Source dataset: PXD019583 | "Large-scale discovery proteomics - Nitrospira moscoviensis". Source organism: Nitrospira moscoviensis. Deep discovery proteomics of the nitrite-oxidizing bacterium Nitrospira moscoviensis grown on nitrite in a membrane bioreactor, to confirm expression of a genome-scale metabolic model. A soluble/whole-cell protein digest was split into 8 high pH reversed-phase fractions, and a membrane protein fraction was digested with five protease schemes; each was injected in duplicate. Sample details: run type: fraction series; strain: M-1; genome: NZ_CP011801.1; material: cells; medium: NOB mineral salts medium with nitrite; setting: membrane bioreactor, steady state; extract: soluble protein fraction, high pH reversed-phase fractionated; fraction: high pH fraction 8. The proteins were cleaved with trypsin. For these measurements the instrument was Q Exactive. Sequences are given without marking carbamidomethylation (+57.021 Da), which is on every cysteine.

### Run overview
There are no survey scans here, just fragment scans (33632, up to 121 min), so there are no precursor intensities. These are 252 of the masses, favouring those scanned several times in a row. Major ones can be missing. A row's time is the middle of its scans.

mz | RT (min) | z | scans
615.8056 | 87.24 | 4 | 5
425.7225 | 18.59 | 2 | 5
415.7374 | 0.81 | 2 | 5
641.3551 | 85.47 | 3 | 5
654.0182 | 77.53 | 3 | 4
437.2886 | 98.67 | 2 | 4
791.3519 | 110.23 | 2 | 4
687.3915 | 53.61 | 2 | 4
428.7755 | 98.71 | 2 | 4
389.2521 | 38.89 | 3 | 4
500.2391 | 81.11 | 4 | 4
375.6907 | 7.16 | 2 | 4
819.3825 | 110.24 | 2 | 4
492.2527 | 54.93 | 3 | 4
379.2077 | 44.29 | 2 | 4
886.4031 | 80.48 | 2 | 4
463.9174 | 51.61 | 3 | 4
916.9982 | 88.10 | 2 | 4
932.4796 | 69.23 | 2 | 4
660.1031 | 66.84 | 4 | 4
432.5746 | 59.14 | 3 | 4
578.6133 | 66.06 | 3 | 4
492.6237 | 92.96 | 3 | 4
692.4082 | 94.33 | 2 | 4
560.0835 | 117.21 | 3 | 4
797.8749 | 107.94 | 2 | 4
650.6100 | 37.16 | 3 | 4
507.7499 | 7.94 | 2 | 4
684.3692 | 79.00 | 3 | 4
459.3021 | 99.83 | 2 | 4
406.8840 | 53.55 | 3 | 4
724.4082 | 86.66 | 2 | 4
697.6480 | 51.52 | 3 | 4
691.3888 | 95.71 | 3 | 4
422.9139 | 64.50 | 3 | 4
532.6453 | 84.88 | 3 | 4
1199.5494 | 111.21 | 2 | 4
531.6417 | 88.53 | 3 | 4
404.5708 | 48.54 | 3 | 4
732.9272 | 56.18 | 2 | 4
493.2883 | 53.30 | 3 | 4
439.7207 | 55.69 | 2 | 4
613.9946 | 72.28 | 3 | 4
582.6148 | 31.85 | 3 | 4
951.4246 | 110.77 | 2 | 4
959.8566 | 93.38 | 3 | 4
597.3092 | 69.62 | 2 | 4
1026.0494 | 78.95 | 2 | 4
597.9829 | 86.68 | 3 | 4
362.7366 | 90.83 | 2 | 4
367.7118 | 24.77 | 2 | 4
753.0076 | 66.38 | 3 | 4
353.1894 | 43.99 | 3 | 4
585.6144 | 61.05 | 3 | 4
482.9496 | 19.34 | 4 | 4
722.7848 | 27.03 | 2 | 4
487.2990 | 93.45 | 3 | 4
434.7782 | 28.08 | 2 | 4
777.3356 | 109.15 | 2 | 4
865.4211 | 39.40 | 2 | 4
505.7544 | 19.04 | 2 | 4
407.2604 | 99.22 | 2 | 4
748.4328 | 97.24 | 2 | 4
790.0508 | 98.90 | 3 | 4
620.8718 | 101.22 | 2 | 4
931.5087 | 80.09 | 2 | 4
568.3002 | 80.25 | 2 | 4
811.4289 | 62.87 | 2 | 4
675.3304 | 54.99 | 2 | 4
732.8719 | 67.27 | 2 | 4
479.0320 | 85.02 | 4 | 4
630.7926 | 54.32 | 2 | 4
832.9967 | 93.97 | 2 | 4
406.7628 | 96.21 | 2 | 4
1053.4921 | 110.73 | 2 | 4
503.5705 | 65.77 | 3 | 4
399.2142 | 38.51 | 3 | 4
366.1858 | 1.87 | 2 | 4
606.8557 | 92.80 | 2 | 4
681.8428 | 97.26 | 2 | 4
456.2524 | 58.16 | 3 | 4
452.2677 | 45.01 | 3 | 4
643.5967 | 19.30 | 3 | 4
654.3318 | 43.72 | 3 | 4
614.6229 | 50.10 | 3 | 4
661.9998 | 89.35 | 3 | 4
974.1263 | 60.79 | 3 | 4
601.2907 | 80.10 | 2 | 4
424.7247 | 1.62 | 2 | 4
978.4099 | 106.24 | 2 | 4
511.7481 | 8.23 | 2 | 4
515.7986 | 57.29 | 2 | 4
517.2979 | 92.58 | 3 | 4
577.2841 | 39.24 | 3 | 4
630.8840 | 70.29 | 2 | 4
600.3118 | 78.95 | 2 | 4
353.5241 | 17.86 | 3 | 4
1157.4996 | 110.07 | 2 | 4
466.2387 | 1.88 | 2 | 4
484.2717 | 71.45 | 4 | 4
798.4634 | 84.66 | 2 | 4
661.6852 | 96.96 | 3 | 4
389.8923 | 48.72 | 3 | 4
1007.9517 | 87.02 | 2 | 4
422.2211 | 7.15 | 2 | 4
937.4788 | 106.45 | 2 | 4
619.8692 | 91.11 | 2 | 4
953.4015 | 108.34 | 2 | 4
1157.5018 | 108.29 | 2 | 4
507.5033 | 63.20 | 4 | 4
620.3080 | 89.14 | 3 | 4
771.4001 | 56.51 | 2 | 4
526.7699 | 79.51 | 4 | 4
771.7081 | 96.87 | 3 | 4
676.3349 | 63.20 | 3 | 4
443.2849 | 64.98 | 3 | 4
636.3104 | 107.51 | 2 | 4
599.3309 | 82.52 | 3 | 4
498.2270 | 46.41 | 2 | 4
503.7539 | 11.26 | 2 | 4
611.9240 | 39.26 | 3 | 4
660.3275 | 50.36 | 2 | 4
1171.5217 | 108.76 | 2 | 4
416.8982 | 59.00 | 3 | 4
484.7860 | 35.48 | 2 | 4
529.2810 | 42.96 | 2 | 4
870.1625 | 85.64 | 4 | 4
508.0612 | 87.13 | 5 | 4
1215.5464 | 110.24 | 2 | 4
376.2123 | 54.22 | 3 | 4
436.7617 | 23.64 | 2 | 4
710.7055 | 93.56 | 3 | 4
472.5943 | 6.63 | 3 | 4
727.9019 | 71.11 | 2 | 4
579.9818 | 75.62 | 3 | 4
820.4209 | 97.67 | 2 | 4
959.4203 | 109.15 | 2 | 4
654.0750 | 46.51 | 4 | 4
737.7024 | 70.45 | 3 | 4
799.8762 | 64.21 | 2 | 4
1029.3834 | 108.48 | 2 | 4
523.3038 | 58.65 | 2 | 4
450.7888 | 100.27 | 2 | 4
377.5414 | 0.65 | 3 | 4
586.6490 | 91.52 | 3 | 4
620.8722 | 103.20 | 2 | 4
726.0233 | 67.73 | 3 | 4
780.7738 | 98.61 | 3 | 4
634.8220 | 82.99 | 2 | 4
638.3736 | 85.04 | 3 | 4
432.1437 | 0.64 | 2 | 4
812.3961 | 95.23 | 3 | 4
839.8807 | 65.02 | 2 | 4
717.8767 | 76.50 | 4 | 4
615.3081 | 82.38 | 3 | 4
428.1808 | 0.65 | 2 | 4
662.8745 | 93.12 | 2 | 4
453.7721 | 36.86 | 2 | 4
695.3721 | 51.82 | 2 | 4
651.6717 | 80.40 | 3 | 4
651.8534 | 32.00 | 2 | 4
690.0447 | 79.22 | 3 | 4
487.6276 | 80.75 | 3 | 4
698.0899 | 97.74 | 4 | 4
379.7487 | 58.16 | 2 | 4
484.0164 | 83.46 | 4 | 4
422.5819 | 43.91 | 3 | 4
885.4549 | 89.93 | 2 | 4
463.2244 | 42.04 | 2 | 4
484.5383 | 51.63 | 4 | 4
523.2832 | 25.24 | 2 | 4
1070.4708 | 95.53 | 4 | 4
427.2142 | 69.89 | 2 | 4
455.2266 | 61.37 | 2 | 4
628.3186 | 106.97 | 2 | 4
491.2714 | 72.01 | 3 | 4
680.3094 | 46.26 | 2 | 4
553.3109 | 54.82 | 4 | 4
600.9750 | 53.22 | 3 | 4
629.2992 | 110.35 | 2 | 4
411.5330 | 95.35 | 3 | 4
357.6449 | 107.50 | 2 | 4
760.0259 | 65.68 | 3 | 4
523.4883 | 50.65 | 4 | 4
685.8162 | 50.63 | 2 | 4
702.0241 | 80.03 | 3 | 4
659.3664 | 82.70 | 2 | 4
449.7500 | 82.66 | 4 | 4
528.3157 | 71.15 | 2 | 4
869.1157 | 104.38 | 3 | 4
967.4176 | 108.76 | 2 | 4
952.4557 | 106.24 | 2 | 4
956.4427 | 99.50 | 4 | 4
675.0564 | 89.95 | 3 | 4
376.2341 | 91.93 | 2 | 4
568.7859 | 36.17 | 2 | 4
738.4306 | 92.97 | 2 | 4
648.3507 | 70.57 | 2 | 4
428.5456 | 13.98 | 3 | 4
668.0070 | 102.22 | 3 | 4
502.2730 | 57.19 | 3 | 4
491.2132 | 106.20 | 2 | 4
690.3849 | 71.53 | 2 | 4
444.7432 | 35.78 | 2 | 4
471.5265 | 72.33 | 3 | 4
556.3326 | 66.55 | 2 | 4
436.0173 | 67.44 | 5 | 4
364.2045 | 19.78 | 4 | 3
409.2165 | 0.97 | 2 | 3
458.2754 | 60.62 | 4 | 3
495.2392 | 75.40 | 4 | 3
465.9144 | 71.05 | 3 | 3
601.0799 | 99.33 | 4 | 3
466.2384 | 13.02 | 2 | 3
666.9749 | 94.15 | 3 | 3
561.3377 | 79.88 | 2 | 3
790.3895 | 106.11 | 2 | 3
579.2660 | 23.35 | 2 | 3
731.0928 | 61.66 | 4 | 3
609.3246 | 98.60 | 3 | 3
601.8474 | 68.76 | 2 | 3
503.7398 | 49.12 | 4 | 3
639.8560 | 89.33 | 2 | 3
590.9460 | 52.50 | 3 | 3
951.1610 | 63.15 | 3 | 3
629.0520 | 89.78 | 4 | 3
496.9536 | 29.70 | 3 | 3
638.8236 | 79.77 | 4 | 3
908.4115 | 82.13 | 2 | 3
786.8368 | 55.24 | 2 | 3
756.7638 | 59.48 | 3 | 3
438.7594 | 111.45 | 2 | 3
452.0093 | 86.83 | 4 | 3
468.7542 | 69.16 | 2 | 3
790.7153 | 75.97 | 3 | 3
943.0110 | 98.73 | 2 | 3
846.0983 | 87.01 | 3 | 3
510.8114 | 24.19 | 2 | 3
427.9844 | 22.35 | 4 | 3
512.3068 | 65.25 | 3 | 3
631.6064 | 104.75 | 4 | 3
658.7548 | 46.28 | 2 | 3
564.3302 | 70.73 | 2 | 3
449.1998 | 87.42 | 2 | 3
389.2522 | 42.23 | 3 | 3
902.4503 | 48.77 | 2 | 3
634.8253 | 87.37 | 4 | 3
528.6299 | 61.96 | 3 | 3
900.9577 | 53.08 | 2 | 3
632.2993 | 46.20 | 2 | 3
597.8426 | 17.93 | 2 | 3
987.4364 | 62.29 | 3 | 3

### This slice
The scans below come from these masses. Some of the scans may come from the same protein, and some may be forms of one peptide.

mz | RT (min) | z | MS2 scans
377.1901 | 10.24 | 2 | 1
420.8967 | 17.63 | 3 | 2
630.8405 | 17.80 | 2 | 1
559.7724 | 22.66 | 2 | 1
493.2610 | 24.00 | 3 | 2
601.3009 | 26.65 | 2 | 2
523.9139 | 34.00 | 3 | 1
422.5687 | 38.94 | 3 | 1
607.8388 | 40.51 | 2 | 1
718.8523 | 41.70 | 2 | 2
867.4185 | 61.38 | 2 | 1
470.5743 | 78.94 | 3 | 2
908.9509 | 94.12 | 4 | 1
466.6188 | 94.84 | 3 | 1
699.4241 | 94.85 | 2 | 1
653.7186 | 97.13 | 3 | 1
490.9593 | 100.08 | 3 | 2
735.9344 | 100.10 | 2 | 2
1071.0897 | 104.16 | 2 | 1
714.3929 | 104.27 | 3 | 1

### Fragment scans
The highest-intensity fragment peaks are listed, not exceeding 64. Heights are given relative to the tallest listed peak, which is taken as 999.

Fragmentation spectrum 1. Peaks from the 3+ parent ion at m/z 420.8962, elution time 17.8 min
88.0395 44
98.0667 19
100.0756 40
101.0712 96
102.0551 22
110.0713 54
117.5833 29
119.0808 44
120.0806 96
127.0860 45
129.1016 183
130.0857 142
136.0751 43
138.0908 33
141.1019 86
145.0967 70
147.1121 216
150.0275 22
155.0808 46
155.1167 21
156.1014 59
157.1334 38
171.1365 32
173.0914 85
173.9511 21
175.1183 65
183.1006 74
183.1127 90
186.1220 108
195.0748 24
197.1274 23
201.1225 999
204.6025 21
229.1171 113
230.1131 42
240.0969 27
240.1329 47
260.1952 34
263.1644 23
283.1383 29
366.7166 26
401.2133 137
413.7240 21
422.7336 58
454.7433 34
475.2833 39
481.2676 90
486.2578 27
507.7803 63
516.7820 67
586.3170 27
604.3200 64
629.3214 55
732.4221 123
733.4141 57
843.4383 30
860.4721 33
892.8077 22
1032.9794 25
Sequence: DLATQKEQSIK (99%)
Peaks accounted for:
y(1) +K: 147.1121
y(2) +I: 260.1952
y(4) +QS: 475.2833
y(5) +E: 604.3200
y(6) +K: 732.4221
y(6)(2+): 366.7166
y(7) +Q: 860.4721
y(8)(2+) +T: 481.2676
y(9)(2+) +A: 516.7820
b(2) +DL: 229.1171
y(1)-18: 129.1016
y(1)-17: 130.0857
y(5)-18: 586.3170
y(7)-17: 843.4383
y(9)-18(2+): 507.7803
a(1): 88.0395
a(2): 201.1225
internal AT-28: 145.0967
internal AT-18: 155.0808
internal AT: 173.0914
internal TQ: 230.1131
imm(Q): 101.0712
imm(E): 102.0551

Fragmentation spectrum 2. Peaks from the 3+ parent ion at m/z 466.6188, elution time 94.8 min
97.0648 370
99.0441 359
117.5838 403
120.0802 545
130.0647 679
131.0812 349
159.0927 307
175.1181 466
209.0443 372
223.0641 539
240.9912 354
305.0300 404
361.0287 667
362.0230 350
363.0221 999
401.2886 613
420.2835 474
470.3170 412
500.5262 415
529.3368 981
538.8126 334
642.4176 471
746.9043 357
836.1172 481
Sequence: SALQVSGLIQLLR (90%)
Peaks accounted for:
y(1) +R: 175.1181
y(3) +LL: 401.2886
y(4) +Q: 529.3368
y(5) +I: 642.4176
a(2): 131.0812

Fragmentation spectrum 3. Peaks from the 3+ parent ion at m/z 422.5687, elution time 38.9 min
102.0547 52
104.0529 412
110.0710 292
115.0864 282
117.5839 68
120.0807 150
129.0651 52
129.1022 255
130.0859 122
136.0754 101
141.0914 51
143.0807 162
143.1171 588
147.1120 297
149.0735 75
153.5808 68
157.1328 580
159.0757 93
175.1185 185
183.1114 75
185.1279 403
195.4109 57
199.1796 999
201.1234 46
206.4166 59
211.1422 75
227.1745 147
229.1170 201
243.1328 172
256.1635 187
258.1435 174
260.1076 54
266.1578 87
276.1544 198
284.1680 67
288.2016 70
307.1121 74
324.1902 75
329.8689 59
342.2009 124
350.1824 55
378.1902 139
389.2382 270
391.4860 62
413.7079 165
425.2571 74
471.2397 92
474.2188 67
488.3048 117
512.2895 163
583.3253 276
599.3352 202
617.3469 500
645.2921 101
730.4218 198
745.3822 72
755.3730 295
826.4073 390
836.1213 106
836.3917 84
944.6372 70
Sequence: AALAIAGDASHLR (99%)
Peaks accounted for:
y(1) +R: 175.1185
y(2) +L: 288.2016
y(3) +H: 425.2571
y(4) +S: 512.2895
y(5) +A: 583.3253
y(7) +GD: 755.3730
y(7)(2+): 378.1902
y(8) +A: 826.4073
y(8)(2+): 413.7079
b(2) +AA: 143.0807
b(3) +L: 256.1635
a(2): 115.0864
imm(H): 110.0710

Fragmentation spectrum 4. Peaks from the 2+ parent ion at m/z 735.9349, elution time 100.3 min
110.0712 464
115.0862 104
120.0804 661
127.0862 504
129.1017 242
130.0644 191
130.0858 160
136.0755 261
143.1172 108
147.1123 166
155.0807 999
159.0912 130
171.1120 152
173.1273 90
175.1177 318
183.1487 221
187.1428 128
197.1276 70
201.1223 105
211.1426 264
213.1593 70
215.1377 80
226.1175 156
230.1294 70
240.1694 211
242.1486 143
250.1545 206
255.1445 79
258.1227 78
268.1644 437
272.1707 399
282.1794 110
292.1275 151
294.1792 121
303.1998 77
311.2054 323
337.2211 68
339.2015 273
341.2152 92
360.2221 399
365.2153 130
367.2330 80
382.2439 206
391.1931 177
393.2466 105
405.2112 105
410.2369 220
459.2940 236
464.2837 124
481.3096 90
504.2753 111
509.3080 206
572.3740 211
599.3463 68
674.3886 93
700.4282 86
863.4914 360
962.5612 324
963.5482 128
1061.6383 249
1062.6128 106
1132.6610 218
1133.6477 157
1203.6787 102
Sequence: GPLAAVVYQLVGGVK (99%)
Peaks accounted for:
y(1) +K: 147.1123
y(3) +GV: 303.1998
y(4) +G: 360.2221
y(5) +V: 459.2940
y(6) +L: 572.3740
y(7) +Q: 700.4282
y(8) +Y: 863.4914
y(9) +V: 962.5612
y(10) +V: 1061.6383
y(11) +A: 1132.6610
b(2) +GP: 155.0807
b(3) +L: 268.1644
b(4) +A: 339.2015
b(5) +A: 410.2369
b(6) +V: 509.3080
y(1)-18: 129.1017
y(1)-17: 130.0858
b(3)-18: 250.1545
a(2): 127.0862
a(3): 240.1694
a(4): 311.2054
a(5): 382.2439
a(6): 481.3096
internal AV-28: 143.1172
internal AV: 171.1120
internal PL-28: 183.1487
internal PL: 211.1426
internal LV: 213.1593
internal QL: 242.1486
internal PLA: 282.1794
internal YQ: 292.1275
internal QLV: 341.2152
internal VYQ: 391.1931
internal YQL: 405.2112
internal VYQL: 504.2753
imm(Y): 136.0755

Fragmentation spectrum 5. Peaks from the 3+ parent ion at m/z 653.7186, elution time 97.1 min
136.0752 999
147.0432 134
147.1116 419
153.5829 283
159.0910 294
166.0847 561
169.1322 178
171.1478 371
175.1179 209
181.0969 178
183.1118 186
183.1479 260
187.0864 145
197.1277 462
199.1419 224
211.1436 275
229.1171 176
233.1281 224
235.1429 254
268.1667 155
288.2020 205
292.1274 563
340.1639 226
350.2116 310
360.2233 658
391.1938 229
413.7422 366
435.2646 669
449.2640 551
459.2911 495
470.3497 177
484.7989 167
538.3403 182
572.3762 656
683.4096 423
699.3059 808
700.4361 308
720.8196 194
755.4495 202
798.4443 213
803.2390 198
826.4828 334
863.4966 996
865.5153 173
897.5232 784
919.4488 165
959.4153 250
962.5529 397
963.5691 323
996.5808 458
Sequence: VPYKGPLAAVVYQLVGGVK picked at isotope +1 (99%)
Peaks accounted for:
y(1) +K: 147.1116
y(4) +GGV: 360.2233
y(5) +V: 459.2911
y(6) +L: 572.3762
y(7) +Q: 700.4361
y(8) +Y: 863.4966
y(9) +V: 962.5529
b(2) +VP: 197.1277
b(7): 755.4495
b(8) +A: 826.4828
b(8)(2+): 413.7422
b(9) +A: 897.5232
b(9)(2+): 449.2640
b(10) +V: 996.5808
y(7)-17: 683.4096
a(2): 169.1322
internal VV-28: 171.1478
internal PL-28: 183.1479
internal VV: 199.1419
internal PL: 211.1436
internal GPL: 268.1667
internal YQ: 292.1274
internal VYQ: 391.1938
imm(Y): 136.0752

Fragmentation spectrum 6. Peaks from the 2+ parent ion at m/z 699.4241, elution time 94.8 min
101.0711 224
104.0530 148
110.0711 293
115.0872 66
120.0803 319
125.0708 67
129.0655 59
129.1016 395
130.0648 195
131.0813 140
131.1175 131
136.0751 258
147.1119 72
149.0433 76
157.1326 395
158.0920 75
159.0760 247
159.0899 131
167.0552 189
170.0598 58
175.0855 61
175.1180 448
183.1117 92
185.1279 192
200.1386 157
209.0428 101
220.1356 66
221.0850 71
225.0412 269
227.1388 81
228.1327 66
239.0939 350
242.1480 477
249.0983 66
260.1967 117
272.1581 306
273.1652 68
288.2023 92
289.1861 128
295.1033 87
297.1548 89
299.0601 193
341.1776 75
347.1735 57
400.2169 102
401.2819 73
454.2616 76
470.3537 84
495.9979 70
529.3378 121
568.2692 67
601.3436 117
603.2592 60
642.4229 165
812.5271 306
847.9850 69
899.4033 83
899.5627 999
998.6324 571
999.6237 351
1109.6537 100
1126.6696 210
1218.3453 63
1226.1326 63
The same neutral mass as scan 2, in a different charge state and at about the same time. Recurring here: that scan's y(1), y(3), y(4) and y(5).
Sequence: SALQVSGLIQLLR (99%)
Peaks accounted for:
y(1) +R: 175.1180
y(2) +L: 288.2023
y(3) +L: 401.2819
y(4) +Q: 529.3378
y(5) +I: 642.4229
y(7) +GL: 812.5271
y(8) +S: 899.5627
y(9) +V: 998.6324
y(10) +Q: 1126.6696
b(2) +SA: 159.0760
b(3) +L: 272.1581
b(4) +Q: 400.2169
y(1)-17: 158.0920
y(10)-17: 1109.6537
a(2): 131.0813
imm(Q): 101.0711

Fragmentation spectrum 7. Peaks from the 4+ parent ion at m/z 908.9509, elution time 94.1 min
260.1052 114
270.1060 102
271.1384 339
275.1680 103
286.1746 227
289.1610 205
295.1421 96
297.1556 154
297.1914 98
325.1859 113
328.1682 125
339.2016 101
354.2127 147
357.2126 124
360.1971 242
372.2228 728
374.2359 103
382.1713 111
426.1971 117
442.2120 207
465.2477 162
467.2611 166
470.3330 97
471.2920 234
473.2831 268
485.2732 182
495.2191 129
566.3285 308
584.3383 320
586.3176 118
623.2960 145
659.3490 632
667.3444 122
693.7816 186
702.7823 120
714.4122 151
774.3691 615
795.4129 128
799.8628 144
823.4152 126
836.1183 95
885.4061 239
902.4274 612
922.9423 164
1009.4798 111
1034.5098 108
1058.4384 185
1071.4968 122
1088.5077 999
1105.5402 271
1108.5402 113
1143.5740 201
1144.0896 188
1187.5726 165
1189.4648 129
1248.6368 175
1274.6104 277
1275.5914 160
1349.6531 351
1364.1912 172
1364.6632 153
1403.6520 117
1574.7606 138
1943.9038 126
Sequence: no peptide assigned

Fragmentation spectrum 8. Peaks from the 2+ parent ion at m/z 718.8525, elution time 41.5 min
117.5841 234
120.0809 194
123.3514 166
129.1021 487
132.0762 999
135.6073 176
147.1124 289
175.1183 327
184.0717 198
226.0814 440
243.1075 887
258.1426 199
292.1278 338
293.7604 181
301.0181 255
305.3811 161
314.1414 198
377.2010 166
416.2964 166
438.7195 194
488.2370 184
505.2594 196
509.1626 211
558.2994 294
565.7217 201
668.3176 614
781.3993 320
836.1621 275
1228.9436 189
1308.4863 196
Sequence: NQADNLIYQTEK (99%)
Peaks accounted for:
y(1) +K: 147.1124
y(3) +TE: 377.2010
y(4) +Q: 505.2594
y(5) +Y: 668.3176
y(6) +I: 781.3993
b(2) +NQ: 243.1075
b(3) +A: 314.1414
y(1)-18: 129.1021
y(2)-18: 258.1426
y(4)-17: 488.2370
b(2)-17: 226.0814

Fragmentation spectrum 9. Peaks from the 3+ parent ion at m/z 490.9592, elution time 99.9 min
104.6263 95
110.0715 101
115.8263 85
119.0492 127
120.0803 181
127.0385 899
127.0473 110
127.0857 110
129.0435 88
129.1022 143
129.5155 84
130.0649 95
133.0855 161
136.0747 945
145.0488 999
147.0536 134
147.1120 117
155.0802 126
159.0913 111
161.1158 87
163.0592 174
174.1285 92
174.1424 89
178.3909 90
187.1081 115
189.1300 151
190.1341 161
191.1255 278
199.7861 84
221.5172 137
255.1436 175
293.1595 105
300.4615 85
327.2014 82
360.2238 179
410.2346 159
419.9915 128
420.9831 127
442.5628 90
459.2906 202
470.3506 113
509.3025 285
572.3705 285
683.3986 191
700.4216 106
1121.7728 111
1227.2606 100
Same neutral mass as scan 4, at another charge and at about the same time. Shared peaks include scan 4's b(2), b(5), b(6), y(1), y(4), y(5), y(6) and y(7).
Sequence: GPLAAVVYQLVGGVK (99%)
Peaks accounted for:
y(1) +K: 147.1120
y(4) +GGV: 360.2238
y(5) +V: 459.2906
y(6) +L: 572.3705
y(7) +Q: 700.4216
b(2) +GP: 155.0802
b(5) +LAA: 410.2346
b(6) +V: 509.3025
y(1)-18: 129.1022
y(7)-17: 683.3986
a(2): 127.0857
internal LVGG: 327.2014
imm(Y): 136.0747

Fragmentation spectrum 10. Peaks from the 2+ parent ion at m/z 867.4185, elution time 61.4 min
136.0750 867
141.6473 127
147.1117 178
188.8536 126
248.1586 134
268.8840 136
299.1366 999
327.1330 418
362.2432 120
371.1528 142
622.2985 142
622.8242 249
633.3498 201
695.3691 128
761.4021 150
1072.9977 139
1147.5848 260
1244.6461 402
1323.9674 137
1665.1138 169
Sequence: YYYPGTDLQNASLTK (99%)
Peaks accounted for:
y(1) +K: 147.1117
y(2) +T: 248.1586
y(6): 633.3498
y(7) +Q: 761.4021
y(11): 1147.5848
y(12) +P: 1244.6461
y(12)(2+): 622.8242
b(2) +YY: 327.1330
a(2): 299.1366
internal PGTD: 371.1528
imm(Y): 136.0750

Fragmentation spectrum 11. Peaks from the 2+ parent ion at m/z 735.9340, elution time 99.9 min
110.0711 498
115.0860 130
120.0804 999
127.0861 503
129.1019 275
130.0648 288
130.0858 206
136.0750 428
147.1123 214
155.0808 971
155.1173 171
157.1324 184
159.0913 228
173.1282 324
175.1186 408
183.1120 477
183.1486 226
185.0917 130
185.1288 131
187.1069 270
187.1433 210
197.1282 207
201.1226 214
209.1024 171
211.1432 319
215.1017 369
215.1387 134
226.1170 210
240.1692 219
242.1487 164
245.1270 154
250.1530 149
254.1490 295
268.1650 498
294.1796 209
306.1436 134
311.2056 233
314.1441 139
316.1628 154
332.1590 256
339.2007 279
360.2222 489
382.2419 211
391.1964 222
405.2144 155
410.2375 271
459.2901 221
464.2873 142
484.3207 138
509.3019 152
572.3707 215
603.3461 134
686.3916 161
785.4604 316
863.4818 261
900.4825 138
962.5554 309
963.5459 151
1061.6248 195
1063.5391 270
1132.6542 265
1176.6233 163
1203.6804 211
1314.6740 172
The same precursor as scan 4 and at about the same time. Shared peaks include that scan's y(1), y(4), y(5), y(6), y(8), y(9), y(10) and y(11).
Sequence: GPLAAVVYQLVGGVK (99%)
Peaks accounted for:
y(1) +K: 147.1123
y(4) +GGV: 360.2222
y(5) +V: 459.2901
y(6) +L: 572.3707
y(8) +YQ: 863.4818
y(9) +V: 962.5554
y(10) +V: 1061.6248
y(11) +A: 1132.6542
y(12) +A: 1203.6804
b(2) +GP: 155.0808
b(3) +L: 268.1650
b(4) +A: 339.2007
b(5) +A: 410.2375
b(6) +V: 509.3019
y(1)-18: 129.1019
y(1)-17: 130.0858
b(3)-18: 250.1530
a(2): 127.0861
a(3): 240.1692
a(4): 311.2056
a(5): 382.2419
internal AAV: 242.1487
internal VYQ: 391.1964
imm(Y): 136.0750

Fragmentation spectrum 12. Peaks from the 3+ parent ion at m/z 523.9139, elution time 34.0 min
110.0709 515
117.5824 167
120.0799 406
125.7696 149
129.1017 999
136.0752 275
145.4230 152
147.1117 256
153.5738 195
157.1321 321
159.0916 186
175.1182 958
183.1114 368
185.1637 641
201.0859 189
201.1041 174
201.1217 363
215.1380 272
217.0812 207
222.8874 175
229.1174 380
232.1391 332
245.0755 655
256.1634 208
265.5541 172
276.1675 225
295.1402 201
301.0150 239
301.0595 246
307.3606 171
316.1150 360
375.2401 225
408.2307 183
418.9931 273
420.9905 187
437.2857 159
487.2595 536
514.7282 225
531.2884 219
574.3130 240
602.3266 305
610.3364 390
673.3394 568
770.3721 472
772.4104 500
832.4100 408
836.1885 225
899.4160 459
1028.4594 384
Sequence: LDEAIEECHNAIR (99%)
Peaks accounted for:
y(1) +R: 175.1182
y(5): 610.3364
y(6) +C: 770.3721
y(7) +E: 899.4160
y(8) +E: 1028.4594
y(8)(2+): 514.7282
b(2) +LD: 229.1174
a(2): 201.1217
internal DEA: 316.1150
imm(H): 110.0709

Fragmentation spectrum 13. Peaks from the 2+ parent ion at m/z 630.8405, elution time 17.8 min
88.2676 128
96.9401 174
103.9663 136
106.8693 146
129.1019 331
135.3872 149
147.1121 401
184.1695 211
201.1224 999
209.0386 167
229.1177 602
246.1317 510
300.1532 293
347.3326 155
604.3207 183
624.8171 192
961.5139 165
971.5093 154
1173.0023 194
Same neutral mass as scan 1, at another charge and at about the same time. The peaks in common include scan 1's b(2), y(1) and y(5).
Sequence: DLATQKEQSIK (90%)
Peaks accounted for:
y(1) +K: 147.1121
y(5): 604.3207
y(8) +TQK: 961.5139
b(2) +DL: 229.1177
b(3) +A: 300.1532
y(1)-18: 129.1019
a(2): 201.1224

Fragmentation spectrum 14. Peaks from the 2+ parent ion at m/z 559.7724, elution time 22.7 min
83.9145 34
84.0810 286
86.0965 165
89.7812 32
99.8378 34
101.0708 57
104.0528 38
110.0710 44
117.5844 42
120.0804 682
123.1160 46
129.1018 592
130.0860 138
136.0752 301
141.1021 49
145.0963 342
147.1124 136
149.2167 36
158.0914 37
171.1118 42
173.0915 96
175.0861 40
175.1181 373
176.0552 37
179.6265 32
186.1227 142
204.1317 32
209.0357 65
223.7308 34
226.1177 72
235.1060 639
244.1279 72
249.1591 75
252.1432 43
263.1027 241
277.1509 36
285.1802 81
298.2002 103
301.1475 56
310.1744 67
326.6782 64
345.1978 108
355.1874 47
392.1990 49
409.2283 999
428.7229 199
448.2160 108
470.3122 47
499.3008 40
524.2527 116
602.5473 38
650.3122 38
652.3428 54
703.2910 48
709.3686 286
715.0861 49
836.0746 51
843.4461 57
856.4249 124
Sequence: DFFGKDPHR (99%)
Peaks accounted for:
y(1) +R: 175.1181
y(3) +PH: 409.2283
y(4) +D: 524.2527
y(5) +K: 652.3428
y(5)(2+): 326.6782
y(6) +G: 709.3686
y(6)(2+): 355.1874
y(7)(2+) +F: 428.7229
b(2) +DF: 263.1027
y(1)-17: 158.0914
y(3)-17: 392.1990
a(2): 235.1060
internal GK: 186.1227
internal KD: 244.1279
internal GKD: 301.1475
internal FGKD: 448.2160
imm(K-17): 84.0810
imm(H): 110.0710
imm(F): 120.0804

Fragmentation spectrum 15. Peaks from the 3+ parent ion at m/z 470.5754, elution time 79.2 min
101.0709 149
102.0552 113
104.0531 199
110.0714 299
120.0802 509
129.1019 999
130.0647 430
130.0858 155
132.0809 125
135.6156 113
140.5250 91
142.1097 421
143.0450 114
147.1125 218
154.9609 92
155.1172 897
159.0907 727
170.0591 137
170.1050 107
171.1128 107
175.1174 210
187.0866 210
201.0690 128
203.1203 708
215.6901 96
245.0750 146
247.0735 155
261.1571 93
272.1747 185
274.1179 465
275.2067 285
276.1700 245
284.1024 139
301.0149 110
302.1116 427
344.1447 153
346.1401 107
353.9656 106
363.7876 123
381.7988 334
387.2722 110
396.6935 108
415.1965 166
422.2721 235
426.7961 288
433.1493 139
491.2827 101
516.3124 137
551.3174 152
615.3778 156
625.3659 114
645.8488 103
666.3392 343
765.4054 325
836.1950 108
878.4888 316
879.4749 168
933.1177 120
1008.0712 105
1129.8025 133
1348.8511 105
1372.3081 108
Sequence: VMDWLVDEFKK (99%)
Peaks accounted for:
y(1) +K: 147.1125
y(2) +K: 275.2067
y(3) +F: 422.2721
y(4) +E: 551.3174
y(5) +D: 666.3392
y(6) +V: 765.4054
y(7) +L: 878.4888
b(3) +VMD: 346.1401
y(1)-18: 129.1019
y(1)-17: 130.0858
a(2): 203.1203
internal VDE: 344.1447
internal DWL: 415.1965
internal MDW: 433.1493
imm(E): 102.0552
imm(M): 104.0531
imm(F): 120.0802
imm(W): 159.0907

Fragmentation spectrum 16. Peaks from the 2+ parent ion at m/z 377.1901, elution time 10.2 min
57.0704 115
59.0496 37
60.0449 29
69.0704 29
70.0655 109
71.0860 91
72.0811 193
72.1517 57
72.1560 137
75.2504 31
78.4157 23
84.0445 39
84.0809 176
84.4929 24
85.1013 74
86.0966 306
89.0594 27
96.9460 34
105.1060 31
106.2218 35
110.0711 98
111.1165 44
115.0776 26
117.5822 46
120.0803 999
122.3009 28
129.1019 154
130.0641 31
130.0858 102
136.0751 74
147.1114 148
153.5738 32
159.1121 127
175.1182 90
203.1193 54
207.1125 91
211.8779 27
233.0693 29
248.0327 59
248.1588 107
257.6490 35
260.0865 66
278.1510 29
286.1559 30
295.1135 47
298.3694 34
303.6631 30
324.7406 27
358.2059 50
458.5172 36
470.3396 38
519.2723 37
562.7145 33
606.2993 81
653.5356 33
Sequence: FSGDVTK (95%)
Peaks accounted for:
y(1) +K: 147.1114
y(2) +T: 248.1588
y(5) +GDV: 519.2723
y(6) +S: 606.2993
y(1)-18: 129.1019
y(1)-17: 130.0858
a(2): 207.1125
internal SGD: 260.0865
imm(S): 60.0449
imm(V): 72.0811
imm(K-17): 84.0809
imm(F): 120.0803

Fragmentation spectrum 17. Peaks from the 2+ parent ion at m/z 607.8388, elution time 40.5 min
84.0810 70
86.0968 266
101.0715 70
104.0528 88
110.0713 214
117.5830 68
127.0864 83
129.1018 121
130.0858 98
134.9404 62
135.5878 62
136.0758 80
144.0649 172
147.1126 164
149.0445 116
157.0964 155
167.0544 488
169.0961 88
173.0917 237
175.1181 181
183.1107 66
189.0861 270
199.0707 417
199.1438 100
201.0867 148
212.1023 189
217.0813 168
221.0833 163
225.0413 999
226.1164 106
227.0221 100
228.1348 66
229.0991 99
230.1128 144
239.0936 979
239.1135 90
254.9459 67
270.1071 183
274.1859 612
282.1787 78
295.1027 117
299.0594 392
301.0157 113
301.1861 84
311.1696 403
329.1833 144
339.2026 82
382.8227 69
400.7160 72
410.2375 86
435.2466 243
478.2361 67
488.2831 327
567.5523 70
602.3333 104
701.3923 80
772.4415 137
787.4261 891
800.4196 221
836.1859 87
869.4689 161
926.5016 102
Sequence: VGATVPTTVDVR (99%)
Peaks accounted for:
y(1) +R: 175.1181
y(2) +V: 274.1859
y(4) +VD: 488.2831
y(7) +PTT: 787.4261
b(2) +VG: 157.0964
b(3) +A: 228.1348
b(4) +T: 329.1833
y(8)-17: 869.4689
b(4)-18: 311.1696
b(5)-18: 410.2375
a(2): 129.1018
a(4): 301.1861
internal GAT-18: 212.1023
internal GAT: 230.1128

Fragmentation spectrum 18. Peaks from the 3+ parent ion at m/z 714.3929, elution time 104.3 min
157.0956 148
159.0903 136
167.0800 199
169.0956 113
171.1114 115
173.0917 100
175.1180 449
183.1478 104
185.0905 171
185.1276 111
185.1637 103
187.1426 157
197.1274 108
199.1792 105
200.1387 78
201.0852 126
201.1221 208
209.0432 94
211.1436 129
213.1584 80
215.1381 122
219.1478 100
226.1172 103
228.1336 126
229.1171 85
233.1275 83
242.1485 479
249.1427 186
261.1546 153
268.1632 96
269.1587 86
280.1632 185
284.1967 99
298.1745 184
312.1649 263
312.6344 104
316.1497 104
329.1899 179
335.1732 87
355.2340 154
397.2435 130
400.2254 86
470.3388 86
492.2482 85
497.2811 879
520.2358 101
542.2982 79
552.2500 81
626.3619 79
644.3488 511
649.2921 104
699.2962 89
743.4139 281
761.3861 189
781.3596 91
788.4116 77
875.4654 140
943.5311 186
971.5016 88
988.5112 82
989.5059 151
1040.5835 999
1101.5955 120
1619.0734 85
Sequence: LQISDFGINIPSLVFPAPGR (99%)
Peaks accounted for:
y(1) +R: 175.1180
y(3) +PG: 329.1899
y(4) +A: 400.2254
y(5) +P: 497.2811
y(5)(2+): 249.1427
y(6) +F: 644.3488
y(7) +V: 743.4139
y(9) +SL: 943.5311
y(10) +P: 1040.5835
b(2) +LQ: 242.1485
b(3) +I: 355.2340
b(7): 761.3861
b(9) +IN: 988.5112
b(10) +I: 1101.5955
y(3)-17: 312.1649
b(9)-17: 971.5016
internal PS-28: 157.0956
internal PS-18: 167.0800
internal PA: 169.0956
internal GI: 171.1114
internal IP-28: 183.1478
internal PS: 185.0905
internal LV-28: 185.1637
internal IN-28: 200.1387
internal IS: 201.1221
internal IP: 211.1436
internal LV: 213.1584
internal APG: 226.1172
internal IN: 228.1336
internal IPS-18: 280.1632
internal IPS: 298.1745
internal ISD: 316.1497
internal PSLV: 397.2435

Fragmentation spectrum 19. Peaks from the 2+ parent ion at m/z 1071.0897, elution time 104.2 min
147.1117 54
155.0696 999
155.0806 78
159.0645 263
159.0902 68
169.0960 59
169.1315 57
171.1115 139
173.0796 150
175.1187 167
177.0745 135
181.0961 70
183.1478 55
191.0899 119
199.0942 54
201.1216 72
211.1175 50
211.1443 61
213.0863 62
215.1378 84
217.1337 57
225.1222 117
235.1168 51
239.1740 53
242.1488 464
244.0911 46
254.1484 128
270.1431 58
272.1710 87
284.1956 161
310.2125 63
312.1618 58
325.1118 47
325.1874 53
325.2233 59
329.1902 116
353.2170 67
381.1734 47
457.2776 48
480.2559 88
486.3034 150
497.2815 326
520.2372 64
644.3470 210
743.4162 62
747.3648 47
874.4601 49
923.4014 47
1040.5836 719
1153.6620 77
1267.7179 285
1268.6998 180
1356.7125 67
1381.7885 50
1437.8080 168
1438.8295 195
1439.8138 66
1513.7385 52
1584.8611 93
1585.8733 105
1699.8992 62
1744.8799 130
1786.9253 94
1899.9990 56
Same neutral mass as scan 18, at another charge and at about the same time. Recurring here: that scan's b(2), y(1), y(3), y(5), y(6), y(7) and y(10).
Sequence: LQISDFGINIPSLVFPAPGR (99%)
Peaks accounted for:
y(1) +R: 175.1187
y(3) +PG: 329.1902
y(5) +PA: 497.2815
y(6) +F: 644.3470
y(7) +V: 743.4162
y(10) +PSL: 1040.5836
y(11) +I: 1153.6620
y(12) +N: 1267.7179
y(14) +GI: 1437.8080
y(15) +F: 1584.8611
y(16) +D: 1699.8992
y(17) +S: 1786.9253
y(18) +I: 1899.9990
b(2) +LQ: 242.1488
b(8): 874.4601
y(3)-17: 312.1618
y(5)-17: 480.2559
b(2)-17: 225.1222
internal PG: 155.0806
internal PA: 169.0960
internal GI: 171.1115
internal IP-28: 183.1478
internal IS: 201.1216
internal IP: 211.1443
internal NIP: 325.1874
internal LVFP: 457.2776
y(15) iso1: 1585.8733

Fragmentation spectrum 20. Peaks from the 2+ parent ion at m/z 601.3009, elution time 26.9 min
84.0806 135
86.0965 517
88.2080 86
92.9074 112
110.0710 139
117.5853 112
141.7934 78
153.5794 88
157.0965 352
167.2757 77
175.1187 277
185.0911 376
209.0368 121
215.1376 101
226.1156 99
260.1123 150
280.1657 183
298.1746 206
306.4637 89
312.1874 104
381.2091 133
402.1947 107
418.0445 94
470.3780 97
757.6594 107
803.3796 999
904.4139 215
Sequence: SPLTPQSNAMR (90%)
Peaks accounted for:
y(1) +R: 175.1187
y(7): 803.3796
y(7)(2+): 402.1947
b(2) +SP: 185.0911
b(3) +L: 298.1746
b(3)-18: 280.1657
b(4)-18: 381.2091
a(2): 157.0965
internal LT: 215.1376
internal PQ: 226.1156
imm(L/I): 86.0965

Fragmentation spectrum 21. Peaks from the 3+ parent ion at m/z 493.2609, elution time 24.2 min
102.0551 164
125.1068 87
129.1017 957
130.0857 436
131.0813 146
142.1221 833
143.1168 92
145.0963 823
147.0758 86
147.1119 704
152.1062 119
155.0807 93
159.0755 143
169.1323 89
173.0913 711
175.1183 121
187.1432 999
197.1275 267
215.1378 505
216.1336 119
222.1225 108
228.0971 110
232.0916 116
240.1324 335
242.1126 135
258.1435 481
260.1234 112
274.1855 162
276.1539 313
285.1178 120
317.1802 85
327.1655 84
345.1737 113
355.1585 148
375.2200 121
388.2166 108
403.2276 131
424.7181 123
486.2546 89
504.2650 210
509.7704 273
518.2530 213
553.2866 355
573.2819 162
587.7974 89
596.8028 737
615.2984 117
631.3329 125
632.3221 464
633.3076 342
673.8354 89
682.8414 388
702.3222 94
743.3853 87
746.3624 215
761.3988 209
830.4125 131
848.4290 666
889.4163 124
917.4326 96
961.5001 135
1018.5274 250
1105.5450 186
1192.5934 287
Sequence: ITASSGLSKEEVEK (99%)
Peaks accounted for:
y(1) +K: 147.1119
y(2) +E: 276.1539
y(3) +V: 375.2200
y(4) +E: 504.2650
y(5) +E: 633.3076
y(6) +K: 761.3988
y(7) +S: 848.4290
y(7)(2+): 424.7181
y(9) +GL: 1018.5274
y(9)(2+): 509.7704
y(10)(2+) +S: 553.2866
y(11) +S: 1192.5934
y(11)(2+): 596.8028
y(12)(2+) +A: 632.3221
y(13)(2+) +T: 682.8414
b(2) +IT: 215.1378
y(1)-18: 129.1017
y(1)-17: 130.0857
y(2)-18: 258.1435
y(4)-18: 486.2546
y(5)-18: 615.2984
y(6)-18: 743.3853
y(7)-18: 830.4125
y(11)-18(2+): 587.7974
y(13)-18(2+): 673.8354
b(2)-18: 197.1275
a(2): 187.1432
internal AS-28: 131.0813
internal TA-28: 145.0963
internal TA-18: 155.0807
internal AS: 159.0755
internal TA: 173.0913
internal SK: 216.1336
internal SSG: 232.0916
internal TAS-18: 242.1126
internal TAS: 260.1234
internal SKE-18: 327.1655
internal SKE: 345.1737
imm(E): 102.0551

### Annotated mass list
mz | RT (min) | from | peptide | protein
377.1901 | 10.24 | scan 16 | FSGDVTK | guaB
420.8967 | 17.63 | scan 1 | DLATQKEQSIK | dnaK
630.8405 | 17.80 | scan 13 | DLATQKEQSIK | dnaK
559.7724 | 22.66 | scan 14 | DFFGKDPHR | dnaK
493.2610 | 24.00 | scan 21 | ITASSGLSKEEVEK | dnaK
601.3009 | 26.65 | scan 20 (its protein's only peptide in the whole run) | SPLTPQSNAMR | TMEM205-like domain-containing protein (A0A0K2G6M3) (rests on one peptide)
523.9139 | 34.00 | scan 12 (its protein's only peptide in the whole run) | LDEAIEECHNAIR | Tetratricopeptide repeat protein (A0A0K2G8W4) (rests on one peptide)
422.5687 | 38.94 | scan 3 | AALAIAGDASHLR | Putative transmembrane signal transduction receptor and sigma-54 dependent response regulator (A0A0K2G9E2)
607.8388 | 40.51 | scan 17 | VGATVPTTVDVR | Putative transmembrane signal transduction receptor and sigma-54 dependent response regulator (A0A0K2G9E2)
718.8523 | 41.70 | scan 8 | NQADNLIYQTEK | dnaK
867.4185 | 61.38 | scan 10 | YYYPGTDLQNASLTK | Putative Amidase enhancer protein LytB (A0A0K2G8W1)
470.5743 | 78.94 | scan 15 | VMDWLVDEFKK | dnaK
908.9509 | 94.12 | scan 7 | unassigned | -
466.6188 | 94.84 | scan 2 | SALQVSGLIQLLR | Putative Amidase enhancer protein LytB (A0A0K2G8W1)
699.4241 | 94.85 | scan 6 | SALQVSGLIQLLR | Putative Amidase enhancer protein LytB (A0A0K2G8W1)
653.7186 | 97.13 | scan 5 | VPYKGPLAAVVYQLVGGVK picked at isotope +1 | guaB
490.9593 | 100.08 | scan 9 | GPLAAVVYQLVGGVK | guaB
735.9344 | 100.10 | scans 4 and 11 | GPLAAVVYQLVGGVK | guaB
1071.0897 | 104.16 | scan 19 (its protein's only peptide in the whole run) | LQISDFGINIPSLVFPAPGR | Uncharacterized protein (A0A0K2GIB2) (rests on one peptide)
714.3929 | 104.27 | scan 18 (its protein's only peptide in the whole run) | LQISDFGINIPSLVFPAPGR | Uncharacterized protein (A0A0K2GIB2) (rests on one peptide)

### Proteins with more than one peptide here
- Scans 1, 8, 13, 14, 15 and 21: 5 peptides of Chaperone protein DnaK (dnaK, A0A0K2GDF1). These scans cover residues 231-241, 350-358, 485-509 and 532-543 of its 639 residues.
- Scans 2, 6 and 10: 2 peptides of Putative Amidase enhancer protein LytB (NITMOv2_0864, A0A0K2G8W1). These scans cover residues 119-131 and 383-397 of its 406 residues.
- Scans 3 and 17: 2 peptides of Putative transmembrane signal transduction receptor and sigma-54 dependent response regulator (NITMOv2_0792, A0A0K2G9E2). These scans cover residues 587-598 and 779-791 of its 846 residues.
- Scans 4, 5, 9, 11 and 16: 3 peptides of Inosine-5'-monophosphate dehydrogenase (guaB, A0A0K2G9X3). These scans cover residues 342-348 and 420-438 of its 488 residues.